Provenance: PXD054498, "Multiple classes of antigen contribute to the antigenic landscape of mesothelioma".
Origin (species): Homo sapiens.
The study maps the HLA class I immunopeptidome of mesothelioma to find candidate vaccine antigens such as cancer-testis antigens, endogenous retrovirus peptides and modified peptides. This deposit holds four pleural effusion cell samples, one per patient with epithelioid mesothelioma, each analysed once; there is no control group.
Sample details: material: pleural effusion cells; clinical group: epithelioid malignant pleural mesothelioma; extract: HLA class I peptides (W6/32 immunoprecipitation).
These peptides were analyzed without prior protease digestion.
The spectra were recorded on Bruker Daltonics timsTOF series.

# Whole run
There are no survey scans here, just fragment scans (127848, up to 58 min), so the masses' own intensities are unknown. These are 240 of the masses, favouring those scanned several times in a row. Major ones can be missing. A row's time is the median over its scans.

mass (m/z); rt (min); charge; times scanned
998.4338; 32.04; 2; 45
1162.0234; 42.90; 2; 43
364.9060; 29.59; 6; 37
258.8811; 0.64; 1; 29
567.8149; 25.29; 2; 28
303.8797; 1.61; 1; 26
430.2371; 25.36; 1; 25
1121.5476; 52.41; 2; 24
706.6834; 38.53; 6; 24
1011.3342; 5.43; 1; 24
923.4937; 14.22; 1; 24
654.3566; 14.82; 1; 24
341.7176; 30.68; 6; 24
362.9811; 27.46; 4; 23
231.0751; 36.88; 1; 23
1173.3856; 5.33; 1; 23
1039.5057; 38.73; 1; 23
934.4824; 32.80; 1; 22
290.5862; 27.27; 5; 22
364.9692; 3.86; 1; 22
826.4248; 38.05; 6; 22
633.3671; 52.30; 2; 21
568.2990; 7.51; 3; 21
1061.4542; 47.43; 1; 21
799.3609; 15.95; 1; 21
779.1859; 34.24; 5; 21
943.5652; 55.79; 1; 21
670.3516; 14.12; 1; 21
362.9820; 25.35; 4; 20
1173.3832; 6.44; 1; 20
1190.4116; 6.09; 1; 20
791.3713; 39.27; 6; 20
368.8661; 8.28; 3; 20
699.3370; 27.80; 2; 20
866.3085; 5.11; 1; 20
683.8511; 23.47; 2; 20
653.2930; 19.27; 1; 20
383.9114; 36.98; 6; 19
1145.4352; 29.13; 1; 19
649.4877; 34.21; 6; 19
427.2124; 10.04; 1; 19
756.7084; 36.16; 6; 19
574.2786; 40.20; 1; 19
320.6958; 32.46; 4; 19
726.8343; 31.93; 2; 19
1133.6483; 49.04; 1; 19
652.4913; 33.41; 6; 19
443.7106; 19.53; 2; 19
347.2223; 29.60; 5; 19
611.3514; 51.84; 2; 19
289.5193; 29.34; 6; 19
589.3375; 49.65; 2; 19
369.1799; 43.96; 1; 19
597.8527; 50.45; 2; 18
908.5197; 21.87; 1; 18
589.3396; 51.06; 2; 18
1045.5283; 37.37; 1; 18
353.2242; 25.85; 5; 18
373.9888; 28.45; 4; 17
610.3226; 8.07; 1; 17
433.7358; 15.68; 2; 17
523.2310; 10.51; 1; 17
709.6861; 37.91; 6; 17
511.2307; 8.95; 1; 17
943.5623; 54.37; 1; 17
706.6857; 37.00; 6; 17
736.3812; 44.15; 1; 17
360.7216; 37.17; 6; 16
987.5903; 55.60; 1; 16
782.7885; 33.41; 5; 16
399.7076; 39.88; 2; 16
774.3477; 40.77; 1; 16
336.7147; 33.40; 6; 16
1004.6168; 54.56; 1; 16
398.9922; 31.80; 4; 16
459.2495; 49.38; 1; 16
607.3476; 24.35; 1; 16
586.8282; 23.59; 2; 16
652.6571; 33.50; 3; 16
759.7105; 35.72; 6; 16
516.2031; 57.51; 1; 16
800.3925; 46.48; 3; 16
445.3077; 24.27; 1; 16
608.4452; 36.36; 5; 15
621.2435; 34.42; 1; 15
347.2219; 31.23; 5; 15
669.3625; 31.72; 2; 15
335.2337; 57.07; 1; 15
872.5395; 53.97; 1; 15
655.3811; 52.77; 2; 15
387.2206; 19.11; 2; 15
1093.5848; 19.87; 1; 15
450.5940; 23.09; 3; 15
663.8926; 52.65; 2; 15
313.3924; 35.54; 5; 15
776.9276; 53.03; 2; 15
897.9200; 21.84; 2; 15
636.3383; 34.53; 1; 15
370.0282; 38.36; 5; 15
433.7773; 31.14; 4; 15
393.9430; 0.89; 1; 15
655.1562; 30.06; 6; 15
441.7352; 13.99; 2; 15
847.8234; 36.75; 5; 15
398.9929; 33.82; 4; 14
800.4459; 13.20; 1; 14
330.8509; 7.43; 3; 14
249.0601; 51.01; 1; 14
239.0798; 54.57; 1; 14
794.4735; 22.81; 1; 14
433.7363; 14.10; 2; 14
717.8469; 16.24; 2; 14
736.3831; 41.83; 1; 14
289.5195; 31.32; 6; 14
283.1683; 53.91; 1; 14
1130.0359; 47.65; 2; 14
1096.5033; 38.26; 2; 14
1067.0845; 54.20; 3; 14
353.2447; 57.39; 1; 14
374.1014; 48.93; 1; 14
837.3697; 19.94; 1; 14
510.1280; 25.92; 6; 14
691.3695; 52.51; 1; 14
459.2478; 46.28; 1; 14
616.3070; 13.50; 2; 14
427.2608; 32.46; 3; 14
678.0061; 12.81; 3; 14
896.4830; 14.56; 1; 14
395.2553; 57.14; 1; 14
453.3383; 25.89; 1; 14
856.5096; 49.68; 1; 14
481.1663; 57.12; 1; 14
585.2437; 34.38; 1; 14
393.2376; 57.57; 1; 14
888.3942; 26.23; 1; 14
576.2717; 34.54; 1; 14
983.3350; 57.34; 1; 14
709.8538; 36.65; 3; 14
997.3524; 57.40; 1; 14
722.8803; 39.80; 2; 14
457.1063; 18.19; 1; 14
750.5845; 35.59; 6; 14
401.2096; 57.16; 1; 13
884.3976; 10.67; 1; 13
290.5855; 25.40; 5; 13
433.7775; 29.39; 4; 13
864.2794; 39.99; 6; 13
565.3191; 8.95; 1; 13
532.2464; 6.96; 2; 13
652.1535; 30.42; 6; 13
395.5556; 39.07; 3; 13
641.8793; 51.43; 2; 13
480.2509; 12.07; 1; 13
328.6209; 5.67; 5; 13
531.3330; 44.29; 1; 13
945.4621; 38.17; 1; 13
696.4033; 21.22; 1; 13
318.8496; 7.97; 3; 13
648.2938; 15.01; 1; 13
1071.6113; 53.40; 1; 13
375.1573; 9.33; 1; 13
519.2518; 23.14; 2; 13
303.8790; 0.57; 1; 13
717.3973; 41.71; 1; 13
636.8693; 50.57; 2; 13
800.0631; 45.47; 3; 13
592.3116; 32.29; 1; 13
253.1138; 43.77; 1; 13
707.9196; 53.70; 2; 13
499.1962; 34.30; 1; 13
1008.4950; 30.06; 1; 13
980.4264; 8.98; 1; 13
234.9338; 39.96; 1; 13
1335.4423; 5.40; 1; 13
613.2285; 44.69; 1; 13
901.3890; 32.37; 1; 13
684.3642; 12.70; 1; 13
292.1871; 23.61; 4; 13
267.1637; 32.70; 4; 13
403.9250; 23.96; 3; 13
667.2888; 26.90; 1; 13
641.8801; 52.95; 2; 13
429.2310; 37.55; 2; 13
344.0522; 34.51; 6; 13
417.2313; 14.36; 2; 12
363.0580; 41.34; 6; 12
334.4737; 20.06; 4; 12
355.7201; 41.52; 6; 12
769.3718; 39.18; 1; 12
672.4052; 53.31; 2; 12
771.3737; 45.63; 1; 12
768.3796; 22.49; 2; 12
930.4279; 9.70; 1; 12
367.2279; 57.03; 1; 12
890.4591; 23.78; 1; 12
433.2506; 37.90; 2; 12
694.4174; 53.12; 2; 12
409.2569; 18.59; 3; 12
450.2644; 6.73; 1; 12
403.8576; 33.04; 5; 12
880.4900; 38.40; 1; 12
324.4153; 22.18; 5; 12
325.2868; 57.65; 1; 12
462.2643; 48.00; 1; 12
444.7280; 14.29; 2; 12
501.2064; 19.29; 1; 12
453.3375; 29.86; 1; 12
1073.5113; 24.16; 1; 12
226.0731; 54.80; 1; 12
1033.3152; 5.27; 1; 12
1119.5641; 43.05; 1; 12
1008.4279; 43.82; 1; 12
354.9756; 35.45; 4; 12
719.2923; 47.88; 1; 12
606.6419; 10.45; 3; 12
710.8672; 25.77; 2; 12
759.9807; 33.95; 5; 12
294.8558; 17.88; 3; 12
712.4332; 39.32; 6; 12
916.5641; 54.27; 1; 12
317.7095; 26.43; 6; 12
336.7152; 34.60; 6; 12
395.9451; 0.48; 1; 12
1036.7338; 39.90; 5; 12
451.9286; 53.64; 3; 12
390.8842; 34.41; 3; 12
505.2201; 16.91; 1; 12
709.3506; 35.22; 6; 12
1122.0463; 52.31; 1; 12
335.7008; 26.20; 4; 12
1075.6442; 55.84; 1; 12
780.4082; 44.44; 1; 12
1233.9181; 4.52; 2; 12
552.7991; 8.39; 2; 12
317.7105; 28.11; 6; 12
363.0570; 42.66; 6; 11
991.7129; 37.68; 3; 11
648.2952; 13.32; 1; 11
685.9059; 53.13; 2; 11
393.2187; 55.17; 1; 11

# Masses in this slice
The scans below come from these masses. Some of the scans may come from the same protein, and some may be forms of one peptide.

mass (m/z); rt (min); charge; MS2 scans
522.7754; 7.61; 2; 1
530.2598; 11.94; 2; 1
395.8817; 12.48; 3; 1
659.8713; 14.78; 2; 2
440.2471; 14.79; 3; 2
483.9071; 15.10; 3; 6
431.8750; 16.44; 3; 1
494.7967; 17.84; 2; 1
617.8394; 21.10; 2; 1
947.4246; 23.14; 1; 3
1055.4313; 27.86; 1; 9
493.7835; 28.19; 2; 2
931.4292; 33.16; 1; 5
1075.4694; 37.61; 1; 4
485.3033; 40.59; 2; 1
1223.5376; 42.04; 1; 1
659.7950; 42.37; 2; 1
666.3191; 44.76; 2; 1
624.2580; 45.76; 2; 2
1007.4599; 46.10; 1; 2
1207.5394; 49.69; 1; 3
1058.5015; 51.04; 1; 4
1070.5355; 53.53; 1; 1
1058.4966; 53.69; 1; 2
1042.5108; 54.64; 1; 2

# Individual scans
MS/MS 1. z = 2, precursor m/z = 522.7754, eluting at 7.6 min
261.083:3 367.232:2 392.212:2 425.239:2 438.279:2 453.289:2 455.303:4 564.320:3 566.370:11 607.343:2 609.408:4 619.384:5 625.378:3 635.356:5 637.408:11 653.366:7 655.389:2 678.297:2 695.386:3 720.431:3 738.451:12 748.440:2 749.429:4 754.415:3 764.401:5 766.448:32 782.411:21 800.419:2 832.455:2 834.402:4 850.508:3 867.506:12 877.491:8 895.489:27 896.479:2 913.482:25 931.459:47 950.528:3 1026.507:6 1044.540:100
Interpretation: IPRAKAEEM (confidence 99%)
Protein: Growth factor receptor-bound protein 2 (GRB2, P62993)
Ion assignments:
678.30 → y6
834.40 → y7
931.46 → y8
438.28 → b4
566.37 → b5
637.41 → b6
766.45 → b7
895.49 → b8
261.08 → y2-H2O
748.44 → b7-H2O
749.43 → b7-NH3
877.49 → b8-H2O
609.41 → a6
738.45 → a7
867.51 → a8
1044.54 → precursor
453.29 → int PRAK
653.37 → int PRAKAE
896.48 → b8 isotope

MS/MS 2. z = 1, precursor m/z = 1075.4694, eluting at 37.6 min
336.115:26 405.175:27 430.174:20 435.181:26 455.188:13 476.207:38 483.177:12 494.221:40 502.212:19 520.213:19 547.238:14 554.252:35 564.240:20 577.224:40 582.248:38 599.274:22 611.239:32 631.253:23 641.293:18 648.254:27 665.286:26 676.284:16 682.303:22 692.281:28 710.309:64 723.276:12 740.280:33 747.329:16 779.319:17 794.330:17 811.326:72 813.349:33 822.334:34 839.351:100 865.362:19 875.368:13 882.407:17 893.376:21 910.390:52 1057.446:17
Interpretation: VYGDFQEAF (confidence 99%)
Protein: Terminal nucleotidyltransferase 5A (TENT5A, Q96IP4)
Ion assignments:
494.22 → y4
641.29 → y5
813.35 → y7
435.18 → b4
582.25 → b5
710.31 → b6
839.35 → b7
910.39 → b8
476.21 → y4-H2O
564.24 → b5-H2O
692.28 → b6-H2O
822.33 → b7-NH3
893.38 → b8-NH3
554.25 → a5
1057.45 → precursor-H2O
336.12 → int YGD
405.18 → int FQE
483.18 → int YGDF

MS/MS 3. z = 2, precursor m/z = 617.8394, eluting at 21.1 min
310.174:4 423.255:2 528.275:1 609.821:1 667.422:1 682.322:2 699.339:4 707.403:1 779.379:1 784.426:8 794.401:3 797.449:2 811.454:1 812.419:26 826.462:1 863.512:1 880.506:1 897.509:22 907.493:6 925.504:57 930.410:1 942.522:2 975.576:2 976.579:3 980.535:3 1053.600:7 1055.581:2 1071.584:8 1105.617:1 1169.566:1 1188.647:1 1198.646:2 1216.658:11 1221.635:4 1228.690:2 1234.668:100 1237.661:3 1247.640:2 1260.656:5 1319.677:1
Interpretation: EEIRGGGLLKY (confidence 99%)
Protein: Terminal nucleotidyltransferase 5A (TENT5A, Q96IP4) (or a close relative)
Ion assignments:
310.17 → y2
423.26 → y3
707.40 → y7
863.51 → y8
976.58 → y9
1105.62 → y10
528.28 → b4
699.34 → b7
812.42 → b8
925.50 → b9
1053.60 → b10
794.40 → b8-H2O
907.49 → b9-H2O
784.43 → a8
897.51 → a9
1234.67 → precursor

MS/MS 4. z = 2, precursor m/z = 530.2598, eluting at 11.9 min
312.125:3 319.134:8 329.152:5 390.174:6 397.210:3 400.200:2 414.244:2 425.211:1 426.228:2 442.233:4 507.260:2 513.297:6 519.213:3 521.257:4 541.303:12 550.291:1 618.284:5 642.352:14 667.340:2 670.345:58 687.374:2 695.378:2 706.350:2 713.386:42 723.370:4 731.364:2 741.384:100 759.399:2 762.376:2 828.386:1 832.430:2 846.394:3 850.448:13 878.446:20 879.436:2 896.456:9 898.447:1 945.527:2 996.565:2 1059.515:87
Interpretation: GRDIVEAHY (confidence 99%)
Protein: Glutamine synthetase (GLUL, P15104)
Ion assignments:
319.13 → y2
390.17 → y3
519.21 → y4
618.28 → y5
731.36 → y6
846.39 → y7
329.15 → b3
442.23 → b4
541.30 → b5
670.35 → b6
741.38 → b7
878.45 → b8
828.39 → y7-H2O
312.13 → b3-NH3
425.21 → b4-NH3
723.37 → b7-H2O
414.24 → a4
642.35 → a6
713.39 → a7
850.45 → a8
521.26 → precursor-H2O++
1059.52 → precursor
879.44 → b8 isotope

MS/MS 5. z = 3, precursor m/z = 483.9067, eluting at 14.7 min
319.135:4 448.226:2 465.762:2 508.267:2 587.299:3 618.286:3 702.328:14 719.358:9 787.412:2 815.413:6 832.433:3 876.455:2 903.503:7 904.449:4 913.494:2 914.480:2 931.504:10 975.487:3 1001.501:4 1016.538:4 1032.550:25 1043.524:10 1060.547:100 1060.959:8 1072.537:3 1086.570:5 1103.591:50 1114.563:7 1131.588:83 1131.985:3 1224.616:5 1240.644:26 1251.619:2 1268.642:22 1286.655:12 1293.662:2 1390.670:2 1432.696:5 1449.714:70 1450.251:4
Relative to scan 4, the neutral mass is about 390.19 Da heavier. Shared peaks include scan 4's y2 and y5. Moved by the same mass: that scan's b3 to 719.36 (b6 here), b4 to 832.43 (b7 here), b5 to 931.50 (b8 here), b6 to 1060.55 (b9 here), b7 to 1131.59 (b10 here).
Interpretation: RAYGRDIVEAHY (confidence 99%)
Protein: Glutamine synthetase (GLUL, P15104)
Ion assignments:
319.14 → y2
618.29 → y5
448.23 → b4
719.36 → b6
832.43 → b7
931.50 → b8
1060.55 → b9
1131.59 → b10
1268.64 → b11
587.30 → b5-NH3
702.33 → b6-NH3
815.41 → b7-NH3
913.49 → b8-H2O
914.48 → b8-NH3
1043.52 → b9-NH3
1114.56 → b10-NH3
1251.62 → b11-NH3
903.50 → a8
1032.55 → a9
1103.59 → a10
1240.64 → a11
1449.71 → precursor

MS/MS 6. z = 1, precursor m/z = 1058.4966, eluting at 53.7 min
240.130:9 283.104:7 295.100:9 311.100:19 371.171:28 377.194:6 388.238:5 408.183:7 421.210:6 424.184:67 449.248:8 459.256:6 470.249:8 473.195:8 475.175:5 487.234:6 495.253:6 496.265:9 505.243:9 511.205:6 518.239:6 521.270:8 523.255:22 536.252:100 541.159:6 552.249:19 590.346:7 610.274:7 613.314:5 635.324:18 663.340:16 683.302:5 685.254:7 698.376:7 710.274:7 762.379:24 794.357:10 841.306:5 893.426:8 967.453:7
Interpretation: M(ox)YLVPAAMF (confidence 99%)
Protein: Glutamine synthetase (GLUL, P15104)
Ion assignments:
536.25 → y5
635.32 → y6
311.10 → b2
424.18 → b3
523.26 → b4
762.38 → b7
893.43 → b8
459.26 → b4-CH4SO
505.24 → b4-H2O
698.38 → b7-CH4SO
283.10 → a2
495.25 → a4
240.13 → int PAA
371.17 → int PAAM

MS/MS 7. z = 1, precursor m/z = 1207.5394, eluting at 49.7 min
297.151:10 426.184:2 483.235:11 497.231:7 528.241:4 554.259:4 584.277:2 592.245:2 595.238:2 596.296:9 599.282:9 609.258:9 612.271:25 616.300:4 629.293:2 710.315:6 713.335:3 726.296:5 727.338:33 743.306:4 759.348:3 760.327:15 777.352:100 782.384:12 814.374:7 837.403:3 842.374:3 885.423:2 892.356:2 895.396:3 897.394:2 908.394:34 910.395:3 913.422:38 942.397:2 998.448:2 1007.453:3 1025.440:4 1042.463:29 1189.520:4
Interpretation: AEVMPAQWEF (confidence 99%)
Protein: Glutamine synthetase (GLUL, P15104)
Ion assignments:
609.26 → y4
777.35 → y6
908.39 → y7
1007.45 → y8
528.24 → b5
599.28 → b6
727.34 → b7
913.42 → b8
1042.46 → b9
759.35 → y6-H2O
760.33 → y6-NH3
710.32 → b7-NH3
895.40 → b8-H2O
1025.44 → b9-NH3
885.42 → a8
1189.52 → precursor-H2O
297.15 → int PAQ
483.24 → int PAQW
612.27 → int PAQWE

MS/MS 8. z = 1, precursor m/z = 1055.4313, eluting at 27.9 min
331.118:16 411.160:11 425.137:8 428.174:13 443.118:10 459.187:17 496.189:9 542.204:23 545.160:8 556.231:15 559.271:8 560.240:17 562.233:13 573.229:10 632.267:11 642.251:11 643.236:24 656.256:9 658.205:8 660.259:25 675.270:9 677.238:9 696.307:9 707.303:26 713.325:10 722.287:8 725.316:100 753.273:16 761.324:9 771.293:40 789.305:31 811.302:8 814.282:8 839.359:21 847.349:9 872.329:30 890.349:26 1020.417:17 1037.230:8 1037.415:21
Interpretation: SENPMTETF (confidence 99%)
Protein: Terminal nucleotidyltransferase 5A (TENT5A, Q96IP4)
Ion assignments:
725.32 → y6
839.36 → y7
331.12 → b3
428.17 → b4
660.26 → b6
789.31 → b7
890.35 → b8
707.30 → y6-H2O
642.25 → b6-H2O
643.24 → b6-NH3
771.29 → b7-H2O
872.33 → b8-H2O
632.27 → a6
1037.42 → precursor-H2O
459.19 → int PMTE
560.24 → int PMTET

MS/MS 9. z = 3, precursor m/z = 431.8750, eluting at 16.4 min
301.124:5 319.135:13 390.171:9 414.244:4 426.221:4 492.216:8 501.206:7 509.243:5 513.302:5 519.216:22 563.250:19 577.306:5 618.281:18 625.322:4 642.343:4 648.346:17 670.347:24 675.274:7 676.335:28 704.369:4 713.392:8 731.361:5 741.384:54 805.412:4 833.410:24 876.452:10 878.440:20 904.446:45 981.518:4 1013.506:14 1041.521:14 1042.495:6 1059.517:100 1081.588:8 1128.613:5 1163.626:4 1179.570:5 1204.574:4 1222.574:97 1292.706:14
Against scan 5, this peptide measures about 156.10 Da lighter. Recurring here: scan 5's y2 and y5. Moved by the same mass: scan 5's b6 to 563.25 (b5 here), b7 to 676.34 (b6 here), b9 to 904.45 (b8 here).
Interpretation: AYGRDIVEAHY (confidence 99%)
Protein: Glutamine synthetase (GLUL, P15104)
Ion assignments:
319.14 → y2
390.17 → y3
519.22 → y4
618.28 → y5
731.36 → y6
1059.52 → y9
1222.57 → y10
563.25 → b5
676.34 → b6
904.45 → b8
301.12 → y2-H2O
501.21 → y4-H2O
1041.52 → y9-H2O
1042.50 → y9-NH3
1204.57 → y10-H2O
648.35 → a6
876.45 → a8
492.22 → int YGRD

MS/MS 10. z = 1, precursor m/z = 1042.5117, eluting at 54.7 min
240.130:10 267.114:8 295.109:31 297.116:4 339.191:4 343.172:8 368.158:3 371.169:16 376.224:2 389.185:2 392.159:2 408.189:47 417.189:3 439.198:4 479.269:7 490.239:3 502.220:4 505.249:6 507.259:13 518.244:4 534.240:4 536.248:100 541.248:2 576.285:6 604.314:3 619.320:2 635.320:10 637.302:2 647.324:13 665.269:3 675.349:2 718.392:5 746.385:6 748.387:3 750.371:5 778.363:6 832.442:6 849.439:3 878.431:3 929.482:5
Relative to scan 6, this peptide measures about 15.98 Da lighter. The peaks in common include scan 6's y5 and y6. Shifted by that mass: that scan's b2 to 295.11, b3 to 408.19, b4 to 507.26, b7 to 746.39.
Interpretation: MYLVPAAMF (confidence 99%)
Protein: Glutamine synthetase (GLUL, P15104)
Ion assignments:
368.16 → y3
439.20 → y4
536.25 → y5
635.32 → y6
748.39 → y7
295.11 → b2
408.19 → b3
507.26 → b4
604.31 → b5
675.35 → b6
746.39 → b7
267.11 → a2
479.27 → a4
718.39 → a7
240.13 → int PAA
371.17 → int PAAM
376.22 → int YLV

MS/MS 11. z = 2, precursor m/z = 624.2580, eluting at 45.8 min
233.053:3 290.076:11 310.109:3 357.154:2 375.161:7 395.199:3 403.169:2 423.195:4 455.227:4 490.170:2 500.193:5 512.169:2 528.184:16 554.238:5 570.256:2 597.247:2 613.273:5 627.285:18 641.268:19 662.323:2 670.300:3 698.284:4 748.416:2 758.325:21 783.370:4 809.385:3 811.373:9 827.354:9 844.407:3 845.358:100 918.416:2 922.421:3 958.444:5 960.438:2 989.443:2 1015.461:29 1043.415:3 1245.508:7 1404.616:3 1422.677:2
Interpretation: CEGISMGDHLW (confidence 99%)
Protein: Glutamine synthetase (GLUL, P15104)
Ion assignments:
455.23 → y3
570.26 → y4
627.29 → y5
758.33 → y6
845.36 → y7
423.20 → y7++
958.44 → y8
1015.46 → y9
233.05 → b2
290.08 → b3
403.17 → b4
1043.42 → b10
827.35 → y7-H2O
310.11 → int GDH

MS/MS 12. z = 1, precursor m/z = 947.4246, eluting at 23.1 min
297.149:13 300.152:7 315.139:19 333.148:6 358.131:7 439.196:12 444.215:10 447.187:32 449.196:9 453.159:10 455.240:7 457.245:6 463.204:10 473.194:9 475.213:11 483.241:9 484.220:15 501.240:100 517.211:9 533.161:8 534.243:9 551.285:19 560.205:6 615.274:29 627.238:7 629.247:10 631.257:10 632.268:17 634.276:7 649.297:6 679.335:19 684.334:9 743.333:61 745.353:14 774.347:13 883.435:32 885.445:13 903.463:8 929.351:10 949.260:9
Interpretation: AEVM(ox)PAQW (confidence 99%)
Protein: Glutamine synthetase (GLUL, P15104)
Ion assignments:
333.15 → y2
501.24 → y4
300.15 → b3
447.19 → b4
615.27 → b6
743.33 → b7
315.14 → y2-H2O
679.34 → b7-CH4SO
297.15 → int PAQ
473.19 → int EVM(ox)P

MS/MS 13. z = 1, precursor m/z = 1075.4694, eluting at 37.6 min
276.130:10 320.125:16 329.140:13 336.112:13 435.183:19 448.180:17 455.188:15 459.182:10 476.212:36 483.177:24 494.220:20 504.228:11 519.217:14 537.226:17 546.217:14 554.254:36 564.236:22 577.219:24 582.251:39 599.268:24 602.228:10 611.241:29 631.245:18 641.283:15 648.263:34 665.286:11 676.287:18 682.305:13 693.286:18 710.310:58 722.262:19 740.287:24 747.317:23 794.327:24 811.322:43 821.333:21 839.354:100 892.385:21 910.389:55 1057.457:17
Same precursor as scan 2 and at about the same time. Recurring here: scan 2's b4, b5, b6, b7, b8, y4 and y5.
Interpretation: VYGDFQEAF (confidence 99%)
Protein: Terminal nucleotidyltransferase 5A (TENT5A, Q96IP4)
Ion assignments:
494.22 → y4
641.28 → y5
435.18 → b4
582.25 → b5
710.31 → b6
839.35 → b7
910.39 → b8
476.21 → y4-H2O
564.24 → b5-H2O
693.29 → b6-NH3
821.33 → b7-H2O
892.39 → b8-H2O
554.25 → a5
682.31 → a6
1057.46 → precursor-H2O
276.13 → int FQ
320.13 → int GDF
329.14 → int QEA
336.11 → int YGD
448.18 → int GDFQ
483.18 → int YGDF

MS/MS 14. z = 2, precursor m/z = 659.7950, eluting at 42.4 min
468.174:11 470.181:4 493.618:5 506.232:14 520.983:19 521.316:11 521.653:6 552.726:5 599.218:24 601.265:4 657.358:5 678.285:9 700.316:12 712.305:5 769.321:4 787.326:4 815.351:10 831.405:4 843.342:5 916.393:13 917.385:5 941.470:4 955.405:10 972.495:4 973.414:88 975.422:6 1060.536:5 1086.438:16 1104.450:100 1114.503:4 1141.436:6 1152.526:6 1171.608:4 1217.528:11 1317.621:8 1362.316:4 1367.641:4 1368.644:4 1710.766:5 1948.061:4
Interpretation: TLMGTDGHPFGW (confidence 99%)
Protein: Glutamine synthetase (GLUL, P15104)
Ion assignments:
506.23 → y4
700.32 → y6
815.35 → y7
916.39 → y8
973.41 → y9
1104.45 → y10
552.73 → y10++
1217.53 → y11
1114.50 → b11
955.41 → y9-H2O
1086.44 → y10-H2O
601.27 → b6-H2O
917.39 → y8 isotope

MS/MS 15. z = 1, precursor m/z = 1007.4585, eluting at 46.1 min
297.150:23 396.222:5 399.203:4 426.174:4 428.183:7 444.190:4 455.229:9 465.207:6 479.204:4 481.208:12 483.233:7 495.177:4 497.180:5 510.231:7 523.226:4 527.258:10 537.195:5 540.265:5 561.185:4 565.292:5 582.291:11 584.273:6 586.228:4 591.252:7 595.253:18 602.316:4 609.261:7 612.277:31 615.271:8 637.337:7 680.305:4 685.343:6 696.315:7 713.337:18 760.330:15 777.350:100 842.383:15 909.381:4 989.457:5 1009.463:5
Against scan 7, this peptide measures about 200.08 Da lighter. The peaks in common include that scan's y4 and y6. Moved by the same mass: that scan's b6 to 399.20 (b4 here), b7 to 527.26 (b5 here), b8 to 713.34 (b6 here), b9 to 842.38 (b7 here).
Interpretation: VMPAQWEF (confidence 99%)
Protein: Glutamine synthetase (GLUL, P15104)
Ion assignments:
481.21 → y3
609.26 → y4
680.31 → y5
777.35 → y6
399.20 → b4
527.26 → b5
713.34 → b6
842.38 → b7
591.25 → y4-H2O
760.33 → y6-NH3
510.23 → b5-NH3
696.32 → b6-NH3
685.34 → a6
989.46 → precursor-H2O
297.15 → int PAQ
426.17 → int QWE-H2O
444.19 → int QWE
483.23 → int PAQW
612.28 → int PAQWE

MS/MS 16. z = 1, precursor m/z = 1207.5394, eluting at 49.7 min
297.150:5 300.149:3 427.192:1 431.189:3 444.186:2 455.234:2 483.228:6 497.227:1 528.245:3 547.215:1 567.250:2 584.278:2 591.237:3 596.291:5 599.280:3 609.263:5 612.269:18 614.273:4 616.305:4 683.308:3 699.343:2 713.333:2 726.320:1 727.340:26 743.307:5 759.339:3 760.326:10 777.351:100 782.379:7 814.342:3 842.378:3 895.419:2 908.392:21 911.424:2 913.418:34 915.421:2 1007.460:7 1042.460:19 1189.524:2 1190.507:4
Same precursor as scan 7 and at about the same time. The peaks in common include that scan's b6, b7, b8, b9, y4, y6, y7 and y8.
Interpretation: AEVMPAQWEF (confidence 99%)
Protein: Glutamine synthetase (GLUL, P15104)
Ion assignments:
609.26 → y4
777.35 → y6
908.39 → y7
1007.46 → y8
431.19 → b4
528.25 → b5
599.28 → b6
727.34 → b7
913.42 → b8
1042.46 → b9
759.34 → y6-H2O
760.33 → y6-NH3
699.34 → a7
1189.52 → precursor-H2O
1190.51 → precursor-NH3
297.15 → int PAQ
444.19 → int QWE
483.23 → int PAQW
612.27 → int PAQWE

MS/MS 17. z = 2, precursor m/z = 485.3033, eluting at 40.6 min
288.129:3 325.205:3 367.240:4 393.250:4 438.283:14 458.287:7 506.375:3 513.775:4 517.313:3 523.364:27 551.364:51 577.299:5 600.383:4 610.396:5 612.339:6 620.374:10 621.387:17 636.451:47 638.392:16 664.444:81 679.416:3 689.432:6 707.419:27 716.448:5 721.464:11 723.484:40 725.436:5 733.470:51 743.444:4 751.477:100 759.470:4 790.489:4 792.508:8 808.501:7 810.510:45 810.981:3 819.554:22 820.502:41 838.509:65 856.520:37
Interpretation: LPRALLSSL (confidence 99%)
Protein: L-amino-acid oxidase (IL4I1, Q96RQ9)
Ion assignments:
759.47 → y7
856.52 → y8
367.24 → b3
438.28 → b4
551.36 → b5
664.44 → b6
751.48 → b7
838.51 → b8
733.47 → b7-H2O
820.50 → b8-H2O
523.36 → a5
636.45 → a6
723.48 → a7
810.51 → a8
638.39 → int PRALLS

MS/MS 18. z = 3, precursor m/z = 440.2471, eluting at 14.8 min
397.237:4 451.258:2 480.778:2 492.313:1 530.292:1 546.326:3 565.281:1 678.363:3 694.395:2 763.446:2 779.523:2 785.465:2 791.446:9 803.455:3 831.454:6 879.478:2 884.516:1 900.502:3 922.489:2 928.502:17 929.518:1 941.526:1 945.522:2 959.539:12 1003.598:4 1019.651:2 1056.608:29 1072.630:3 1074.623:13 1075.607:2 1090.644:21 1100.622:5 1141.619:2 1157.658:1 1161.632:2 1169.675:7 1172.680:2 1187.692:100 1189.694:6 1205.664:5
Interpretation: MPSSHRILHKL (confidence 99%)
Protein: L-amino-acid oxidase (IL4I1, Q96RQ9)
Ion assignments:
779.52 → y6
1003.60 → y8
1090.64 → y9
922.49 → b8
530.29 → b9++
1187.69 → b10
1072.63 → y9-H2O
1169.68 → b10-H2O
565.28 → int PSSHR
678.36 → int PSSHRI

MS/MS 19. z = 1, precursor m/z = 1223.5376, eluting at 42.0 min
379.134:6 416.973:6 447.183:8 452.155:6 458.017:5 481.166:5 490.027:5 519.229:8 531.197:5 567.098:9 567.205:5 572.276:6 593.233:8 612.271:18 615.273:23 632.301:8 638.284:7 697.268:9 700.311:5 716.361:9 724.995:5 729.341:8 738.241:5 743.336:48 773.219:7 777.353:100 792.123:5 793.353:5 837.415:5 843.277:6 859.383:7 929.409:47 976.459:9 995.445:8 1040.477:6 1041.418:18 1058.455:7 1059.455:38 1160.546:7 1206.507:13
Against scan 7, the neutral mass is about 16.00 Da heavier. Shared peaks include scan 7's y6. Moved by the same mass: that scan's b6 to 615.27, b7 to 743.34, b8 to 929.41, b9 to 1058.46.
Interpretation: AEVM(ox)PAQWEF (confidence 99%)
Protein: Glutamine synthetase (GLUL, P15104)
Ion assignments:
777.35 → y6
447.18 → b4
615.27 → b6
743.34 → b7
929.41 → b8
1058.46 → b9
1041.42 → b9-NH3
1206.51 → precursor-NH3
612.27 → int PAQWE

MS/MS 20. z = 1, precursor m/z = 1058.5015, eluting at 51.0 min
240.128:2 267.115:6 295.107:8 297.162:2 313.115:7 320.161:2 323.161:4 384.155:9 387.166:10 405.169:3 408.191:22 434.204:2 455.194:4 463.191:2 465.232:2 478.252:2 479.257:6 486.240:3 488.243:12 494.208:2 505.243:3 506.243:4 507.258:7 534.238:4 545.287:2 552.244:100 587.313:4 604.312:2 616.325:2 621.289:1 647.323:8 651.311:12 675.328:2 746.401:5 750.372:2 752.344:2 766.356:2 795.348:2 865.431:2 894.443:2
Against scan 10, the neutral mass is about 15.99 Da heavier. The peaks in common include scan 10's b2, b3, b4 and b5. Shifted by that mass: that scan's y3 to 384.16, y4 to 455.19, y5 to 552.24, y6 to 651.31.
Interpretation: MYLVPAAM(ox)F (confidence 99%)
Protein: Glutamine synthetase (GLUL, P15104)
Ion assignments:
313.12 → y2
384.16 → y3
455.19 → y4
552.24 → y5
651.31 → y6
295.11 → b2
408.19 → b3
507.26 → b4
604.31 → b5
320.16 → y3-CH4SO
488.24 → y5-CH4SO
587.31 → y6-CH4SO
267.12 → a2
479.26 → a4
240.13 → int PAA
387.17 → int PAAM(ox)

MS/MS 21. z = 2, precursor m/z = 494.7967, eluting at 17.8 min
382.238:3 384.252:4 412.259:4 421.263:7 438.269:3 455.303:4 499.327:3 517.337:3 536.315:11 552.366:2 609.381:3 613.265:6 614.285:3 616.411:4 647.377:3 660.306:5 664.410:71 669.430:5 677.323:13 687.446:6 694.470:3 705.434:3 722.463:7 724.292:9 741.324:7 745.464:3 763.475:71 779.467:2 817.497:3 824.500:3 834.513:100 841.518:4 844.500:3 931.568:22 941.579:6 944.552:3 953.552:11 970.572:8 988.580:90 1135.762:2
Interpretation: GPAVKRITF (confidence 99%)
Protein: L-amino-acid oxidase (IL4I1, Q96RQ9)
Ion assignments:
536.32 → y4
664.41 → y5
763.48 → y6
382.24 → y6++
834.51 → y7
931.57 → y8
609.38 → b6
722.46 → b7
412.26 → b8++
647.38 → y5-NH3
745.46 → y6-H2O
705.43 → b7-NH3
694.47 → a7
988.58 → precursor
455.30 → int AVKR
499.33 → int KRIT
552.37 → int PAVKR

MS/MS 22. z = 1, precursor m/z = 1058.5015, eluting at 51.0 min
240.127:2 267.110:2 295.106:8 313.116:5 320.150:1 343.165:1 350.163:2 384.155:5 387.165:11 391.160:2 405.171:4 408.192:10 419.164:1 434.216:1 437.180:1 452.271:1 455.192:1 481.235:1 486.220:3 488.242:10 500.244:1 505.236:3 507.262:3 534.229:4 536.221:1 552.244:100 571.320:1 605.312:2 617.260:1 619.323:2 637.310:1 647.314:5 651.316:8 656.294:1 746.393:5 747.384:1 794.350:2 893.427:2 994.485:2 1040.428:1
The same precursor as scan 20 and at about the same time. The peaks in common include scan 20's b2, b3, b4, y2, y3, y4, y5 and y6.
Interpretation: MYLVPAAM(ox)F (confidence 99%)
Protein: Glutamine synthetase (GLUL, P15104)
Ion assignments:
313.12 → y2
384.16 → y3
455.19 → y4
552.24 → y5
651.32 → y6
295.11 → b2
408.19 → b3
507.26 → b4
746.39 → b7
893.43 → b8
437.18 → y4-H2O
488.24 → y5-CH4SO
267.11 → a2
994.49 → precursor-CH4SO
387.17 → int PAAM(ox)
747.38 → b7 isotope

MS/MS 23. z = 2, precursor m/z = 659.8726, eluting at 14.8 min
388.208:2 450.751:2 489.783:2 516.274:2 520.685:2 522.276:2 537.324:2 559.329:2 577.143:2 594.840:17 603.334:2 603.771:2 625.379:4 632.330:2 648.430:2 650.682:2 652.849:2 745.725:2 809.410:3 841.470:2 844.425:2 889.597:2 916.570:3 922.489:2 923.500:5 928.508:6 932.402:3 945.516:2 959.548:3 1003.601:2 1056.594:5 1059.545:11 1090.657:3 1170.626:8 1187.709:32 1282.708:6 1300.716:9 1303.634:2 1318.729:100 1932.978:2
Same neutral mass as scan 18, at another charge and at about the same time. Recurring here: scan 18's b8, y8 and y9.
Interpretation: MPSSHRILHKL (confidence 99%)
Protein: L-amino-acid oxidase (IL4I1, Q96RQ9)
Ion assignments:
916.57 → y7
1003.60 → y8
1090.66 → y9
1187.71 → y10
809.41 → b7
922.49 → b8
1059.55 → b9
537.32 → y9-NH3++
1170.63 → b10-NH3
1318.73 → precursor

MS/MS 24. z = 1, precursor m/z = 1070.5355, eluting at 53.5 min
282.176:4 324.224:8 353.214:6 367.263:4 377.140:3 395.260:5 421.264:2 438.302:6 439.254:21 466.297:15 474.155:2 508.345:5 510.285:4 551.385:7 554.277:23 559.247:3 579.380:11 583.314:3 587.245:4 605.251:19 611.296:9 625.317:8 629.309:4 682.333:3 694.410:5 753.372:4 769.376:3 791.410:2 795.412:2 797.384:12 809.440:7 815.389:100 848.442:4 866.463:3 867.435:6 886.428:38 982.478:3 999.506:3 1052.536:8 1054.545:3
Interpretation: ALAPILDDGW (confidence 99%)
Protein: Integrin beta-7 (ITGB7, P26010)
Ion assignments:
377.14 → y3
605.25 → y5
815.39 → y7
886.43 → y8
999.51 → y9
353.21 → b4
466.30 → b5
579.38 → b6
694.41 → b7
809.44 → b8
866.46 → b9
474.16 → y4-H2O
587.25 → y5-H2O
797.38 → y7-H2O
791.41 → b8-H2O
848.44 → b9-H2O
438.30 → a5
551.39 → a6
1052.54 → precursor-H2O
282.18 → int LAP
324.22 → int PIL
395.26 → int LAPI
439.25 → int PILD
554.28 → int PILDD
611.30 → int PILDDG

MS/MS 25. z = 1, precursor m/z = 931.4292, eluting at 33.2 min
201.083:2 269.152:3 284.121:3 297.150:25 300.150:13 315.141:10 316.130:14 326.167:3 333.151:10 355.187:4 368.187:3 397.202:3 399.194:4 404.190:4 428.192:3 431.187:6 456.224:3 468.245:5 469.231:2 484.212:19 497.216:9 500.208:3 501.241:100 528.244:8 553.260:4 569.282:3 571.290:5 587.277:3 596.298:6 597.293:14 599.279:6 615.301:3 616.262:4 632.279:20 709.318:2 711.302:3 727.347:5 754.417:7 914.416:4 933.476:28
Relative to scan 12, this peptide measures about 16.00 Da lighter. The peaks in common include scan 12's b3, y2 and y4. Shifted by that mass: scan 12's b4 to 431.19, b6 to 599.28, b7 to 727.35.
Interpretation: AEVMPAQW (confidence 99%)
Protein: Glutamine synthetase (GLUL, P15104)
Ion assignments:
333.15 → y2
404.19 → y3
501.24 → y4
632.28 → y5
201.08 → b2
300.15 → b3
431.19 → b4
528.24 → b5
599.28 → b6
727.35 → b7
315.14 → y2-H2O
484.21 → y4-NH3
709.32 → b7-H2O
571.29 → a6
914.42 → precursor-NH3
297.15 → int PAQ
428.19 → int MPAQ

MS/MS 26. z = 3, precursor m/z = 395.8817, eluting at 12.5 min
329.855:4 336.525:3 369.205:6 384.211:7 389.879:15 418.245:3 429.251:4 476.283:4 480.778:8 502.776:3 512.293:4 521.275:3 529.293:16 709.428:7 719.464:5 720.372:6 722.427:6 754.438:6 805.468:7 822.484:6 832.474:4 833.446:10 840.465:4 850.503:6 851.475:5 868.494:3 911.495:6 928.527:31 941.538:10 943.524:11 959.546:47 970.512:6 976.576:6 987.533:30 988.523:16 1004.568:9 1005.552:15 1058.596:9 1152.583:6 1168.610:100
Interpretation: QEALRRLHY (confidence 99%)
Protein: L-amino-acid oxidase (IL4I1, Q96RQ9)
Ion assignments:
429.25 → y6++
928.53 → y7
529.29 → y8++
754.44 → b6
1004.57 → b8
502.78 → b8++
840.47 → y6-NH3
911.50 → y7-NH3
369.21 → b6-NH3++
850.50 → b7-NH3
987.53 → b8-NH3
976.58 → a8
389.88 → precursor-H2O+++
988.52 → b8-NH3 isotope

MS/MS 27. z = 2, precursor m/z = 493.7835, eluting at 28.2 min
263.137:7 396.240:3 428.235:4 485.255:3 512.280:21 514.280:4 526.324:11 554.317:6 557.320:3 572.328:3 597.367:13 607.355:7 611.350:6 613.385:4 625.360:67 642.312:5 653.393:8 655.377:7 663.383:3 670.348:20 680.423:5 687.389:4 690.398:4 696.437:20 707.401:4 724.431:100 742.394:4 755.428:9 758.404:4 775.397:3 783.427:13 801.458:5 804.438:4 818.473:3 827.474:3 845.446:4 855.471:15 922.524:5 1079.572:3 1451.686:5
Interpretation: APKSQIVML (confidence 99%)
Protein: Polyribonucleotide nucleotidyltransferase 1, mitochondrial (PNPT1, Q8TCS8)
Ion assignments:
263.14 → y2
818.47 → y7
512.28 → b5
625.36 → b6
724.43 → b7
855.47 → b8
428.24 → b8++
801.46 → y7-NH3
607.36 → b6-H2O
707.40 → b7-NH3
597.37 → a6
696.44 → a7
827.47 → a8
554.32 → int PKSQI
653.39 → int PKSQIV

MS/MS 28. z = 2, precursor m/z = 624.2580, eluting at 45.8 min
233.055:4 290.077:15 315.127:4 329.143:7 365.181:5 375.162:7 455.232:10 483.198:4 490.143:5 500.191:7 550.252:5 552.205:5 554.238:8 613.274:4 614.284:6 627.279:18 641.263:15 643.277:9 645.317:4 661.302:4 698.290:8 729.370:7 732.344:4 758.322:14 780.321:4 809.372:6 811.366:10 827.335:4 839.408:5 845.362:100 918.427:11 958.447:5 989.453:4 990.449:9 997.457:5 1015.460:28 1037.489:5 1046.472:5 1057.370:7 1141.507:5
The same precursor as scan 11 and at about the same time. Recurring here: scan 11's b2, b3, y3, y5, y6, y7, y8 and y9.
Interpretation: CEGISMGDHLW (confidence 99%)
Protein: Glutamine synthetase (GLUL, P15104)
Ion assignments:
455.23 → y3
627.28 → y5
758.32 → y6
845.36 → y7
958.45 → y8
1015.46 → y9
233.06 → b2
290.08 → b3
827.34 → y7-H2O
997.46 → y9-H2O

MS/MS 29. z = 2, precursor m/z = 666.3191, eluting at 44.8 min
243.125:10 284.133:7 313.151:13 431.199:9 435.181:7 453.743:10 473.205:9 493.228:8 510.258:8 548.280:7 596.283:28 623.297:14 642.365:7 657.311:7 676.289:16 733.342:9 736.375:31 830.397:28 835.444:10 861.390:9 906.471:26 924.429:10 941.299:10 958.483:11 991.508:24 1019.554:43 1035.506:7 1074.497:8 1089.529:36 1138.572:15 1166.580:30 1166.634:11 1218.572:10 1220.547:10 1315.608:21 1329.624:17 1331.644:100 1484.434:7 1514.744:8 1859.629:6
Interpretation: IEMKPHPWFF (confidence 90%)
Protein: Growth factor receptor-bound protein 2 (GRB2, P62993)
Ion assignments:
313.15 → y2
596.28 → y4
733.34 → y5
830.40 → y6
958.48 → y7
1089.53 → y8
1218.57 → y9
736.38 → b6
510.26 → b8++
1166.58 → b9
1138.57 → a9
1331.64 → precursor
431.20 → int PWF

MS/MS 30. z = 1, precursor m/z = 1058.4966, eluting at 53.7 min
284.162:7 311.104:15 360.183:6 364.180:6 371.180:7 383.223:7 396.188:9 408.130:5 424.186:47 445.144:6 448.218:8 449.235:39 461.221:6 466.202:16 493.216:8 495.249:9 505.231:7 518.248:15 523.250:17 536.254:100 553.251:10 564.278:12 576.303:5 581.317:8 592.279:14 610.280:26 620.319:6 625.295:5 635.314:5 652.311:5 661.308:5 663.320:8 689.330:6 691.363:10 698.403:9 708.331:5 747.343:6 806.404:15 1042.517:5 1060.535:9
Same precursor as scan 6 and at about the same time. Recurring here: that scan's b2, b3, b4, y5 and y6.
Interpretation: M(ox)YLVPAAMF (confidence 99%)
Protein: Glutamine synthetase (GLUL, P15104)
Ion assignments:
536.25 → y5
635.31 → y6
311.10 → b2
424.19 → b3
523.25 → b4
620.32 → b5
691.36 → b6
505.23 → b4-H2O
396.19 → a3

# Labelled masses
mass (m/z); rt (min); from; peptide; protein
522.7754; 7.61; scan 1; IPRAKAEEM; GRB2
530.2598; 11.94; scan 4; GRDIVEAHY; GLUL
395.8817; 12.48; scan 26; QEALRRLHY; IL4I1
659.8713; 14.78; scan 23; MPSSHRILHKL; IL4I1
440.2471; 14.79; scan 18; MPSSHRILHKL; IL4I1
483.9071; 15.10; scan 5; RAYGRDIVEAHY; GLUL
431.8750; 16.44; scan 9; AYGRDIVEAHY; GLUL
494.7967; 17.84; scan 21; GPAVKRITF; IL4I1
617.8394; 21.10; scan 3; EEIRGGGLLKY; TENT5A (or a close relative)
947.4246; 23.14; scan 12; AEVM(ox)PAQW; GLUL
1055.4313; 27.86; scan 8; SENPMTETF; TENT5A
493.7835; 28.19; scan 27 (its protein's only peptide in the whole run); APKSQIVML; PNPT1 (rests on one peptide)
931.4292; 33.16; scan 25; AEVMPAQW; GLUL
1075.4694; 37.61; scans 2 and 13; VYGDFQEAF; TENT5A
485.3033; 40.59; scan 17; LPRALLSSL; IL4I1
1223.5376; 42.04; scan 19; AEVM(ox)PAQWEF; GLUL
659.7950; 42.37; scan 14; TLMGTDGHPFGW; GLUL
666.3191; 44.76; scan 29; IEMKPHPWFF; GRB2
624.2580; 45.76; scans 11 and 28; CEGISMGDHLW; GLUL
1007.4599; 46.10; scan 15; VMPAQWEF; GLUL
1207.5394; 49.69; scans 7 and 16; AEVMPAQWEF; GLUL
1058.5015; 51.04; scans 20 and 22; MYLVPAAM(ox)F; GLUL
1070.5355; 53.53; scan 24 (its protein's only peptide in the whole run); ALAPILDDGW; ITGB7 (rests on one peptide)
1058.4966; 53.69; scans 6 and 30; M(ox)YLVPAAMF; GLUL
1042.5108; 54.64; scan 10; MYLVPAAMF; GLUL

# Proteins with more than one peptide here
- Scans 1 and 29: 2 peptides of Growth factor receptor-bound protein 2 (GRB2, P62993). These scans cover residues 53-62 and 65-73 of its 217 residues.
- Scans 2, 3, 8 and 13: 3 peptides of Terminal nucleotidyltransferase 5A (TENT5A, Q96IP4). These scans cover residues 247-255, 264-272 and 286-296 of its 442 residues. 1 of the peptides could also come from a close relative.
- Scans 4, 5, 6, 7, 9, 10, 11, 12, 14, 15, 16, 19, 20, 22, 25, 28 and 30: 9 peptides of Glutamine synthetase (GLUL, P15104). These scans cover residues 77-85, 138-149, 169-180, 195-204 and 209-219 of its 373 residues.
- Scans 17, 18, 21, 23 and 26: 4 peptides of L-amino-acid oxidase (IL4I1, Q96RQ9). These scans cover residues 117-127, 269-277, 324-332 and 341-349 of its 567 residues.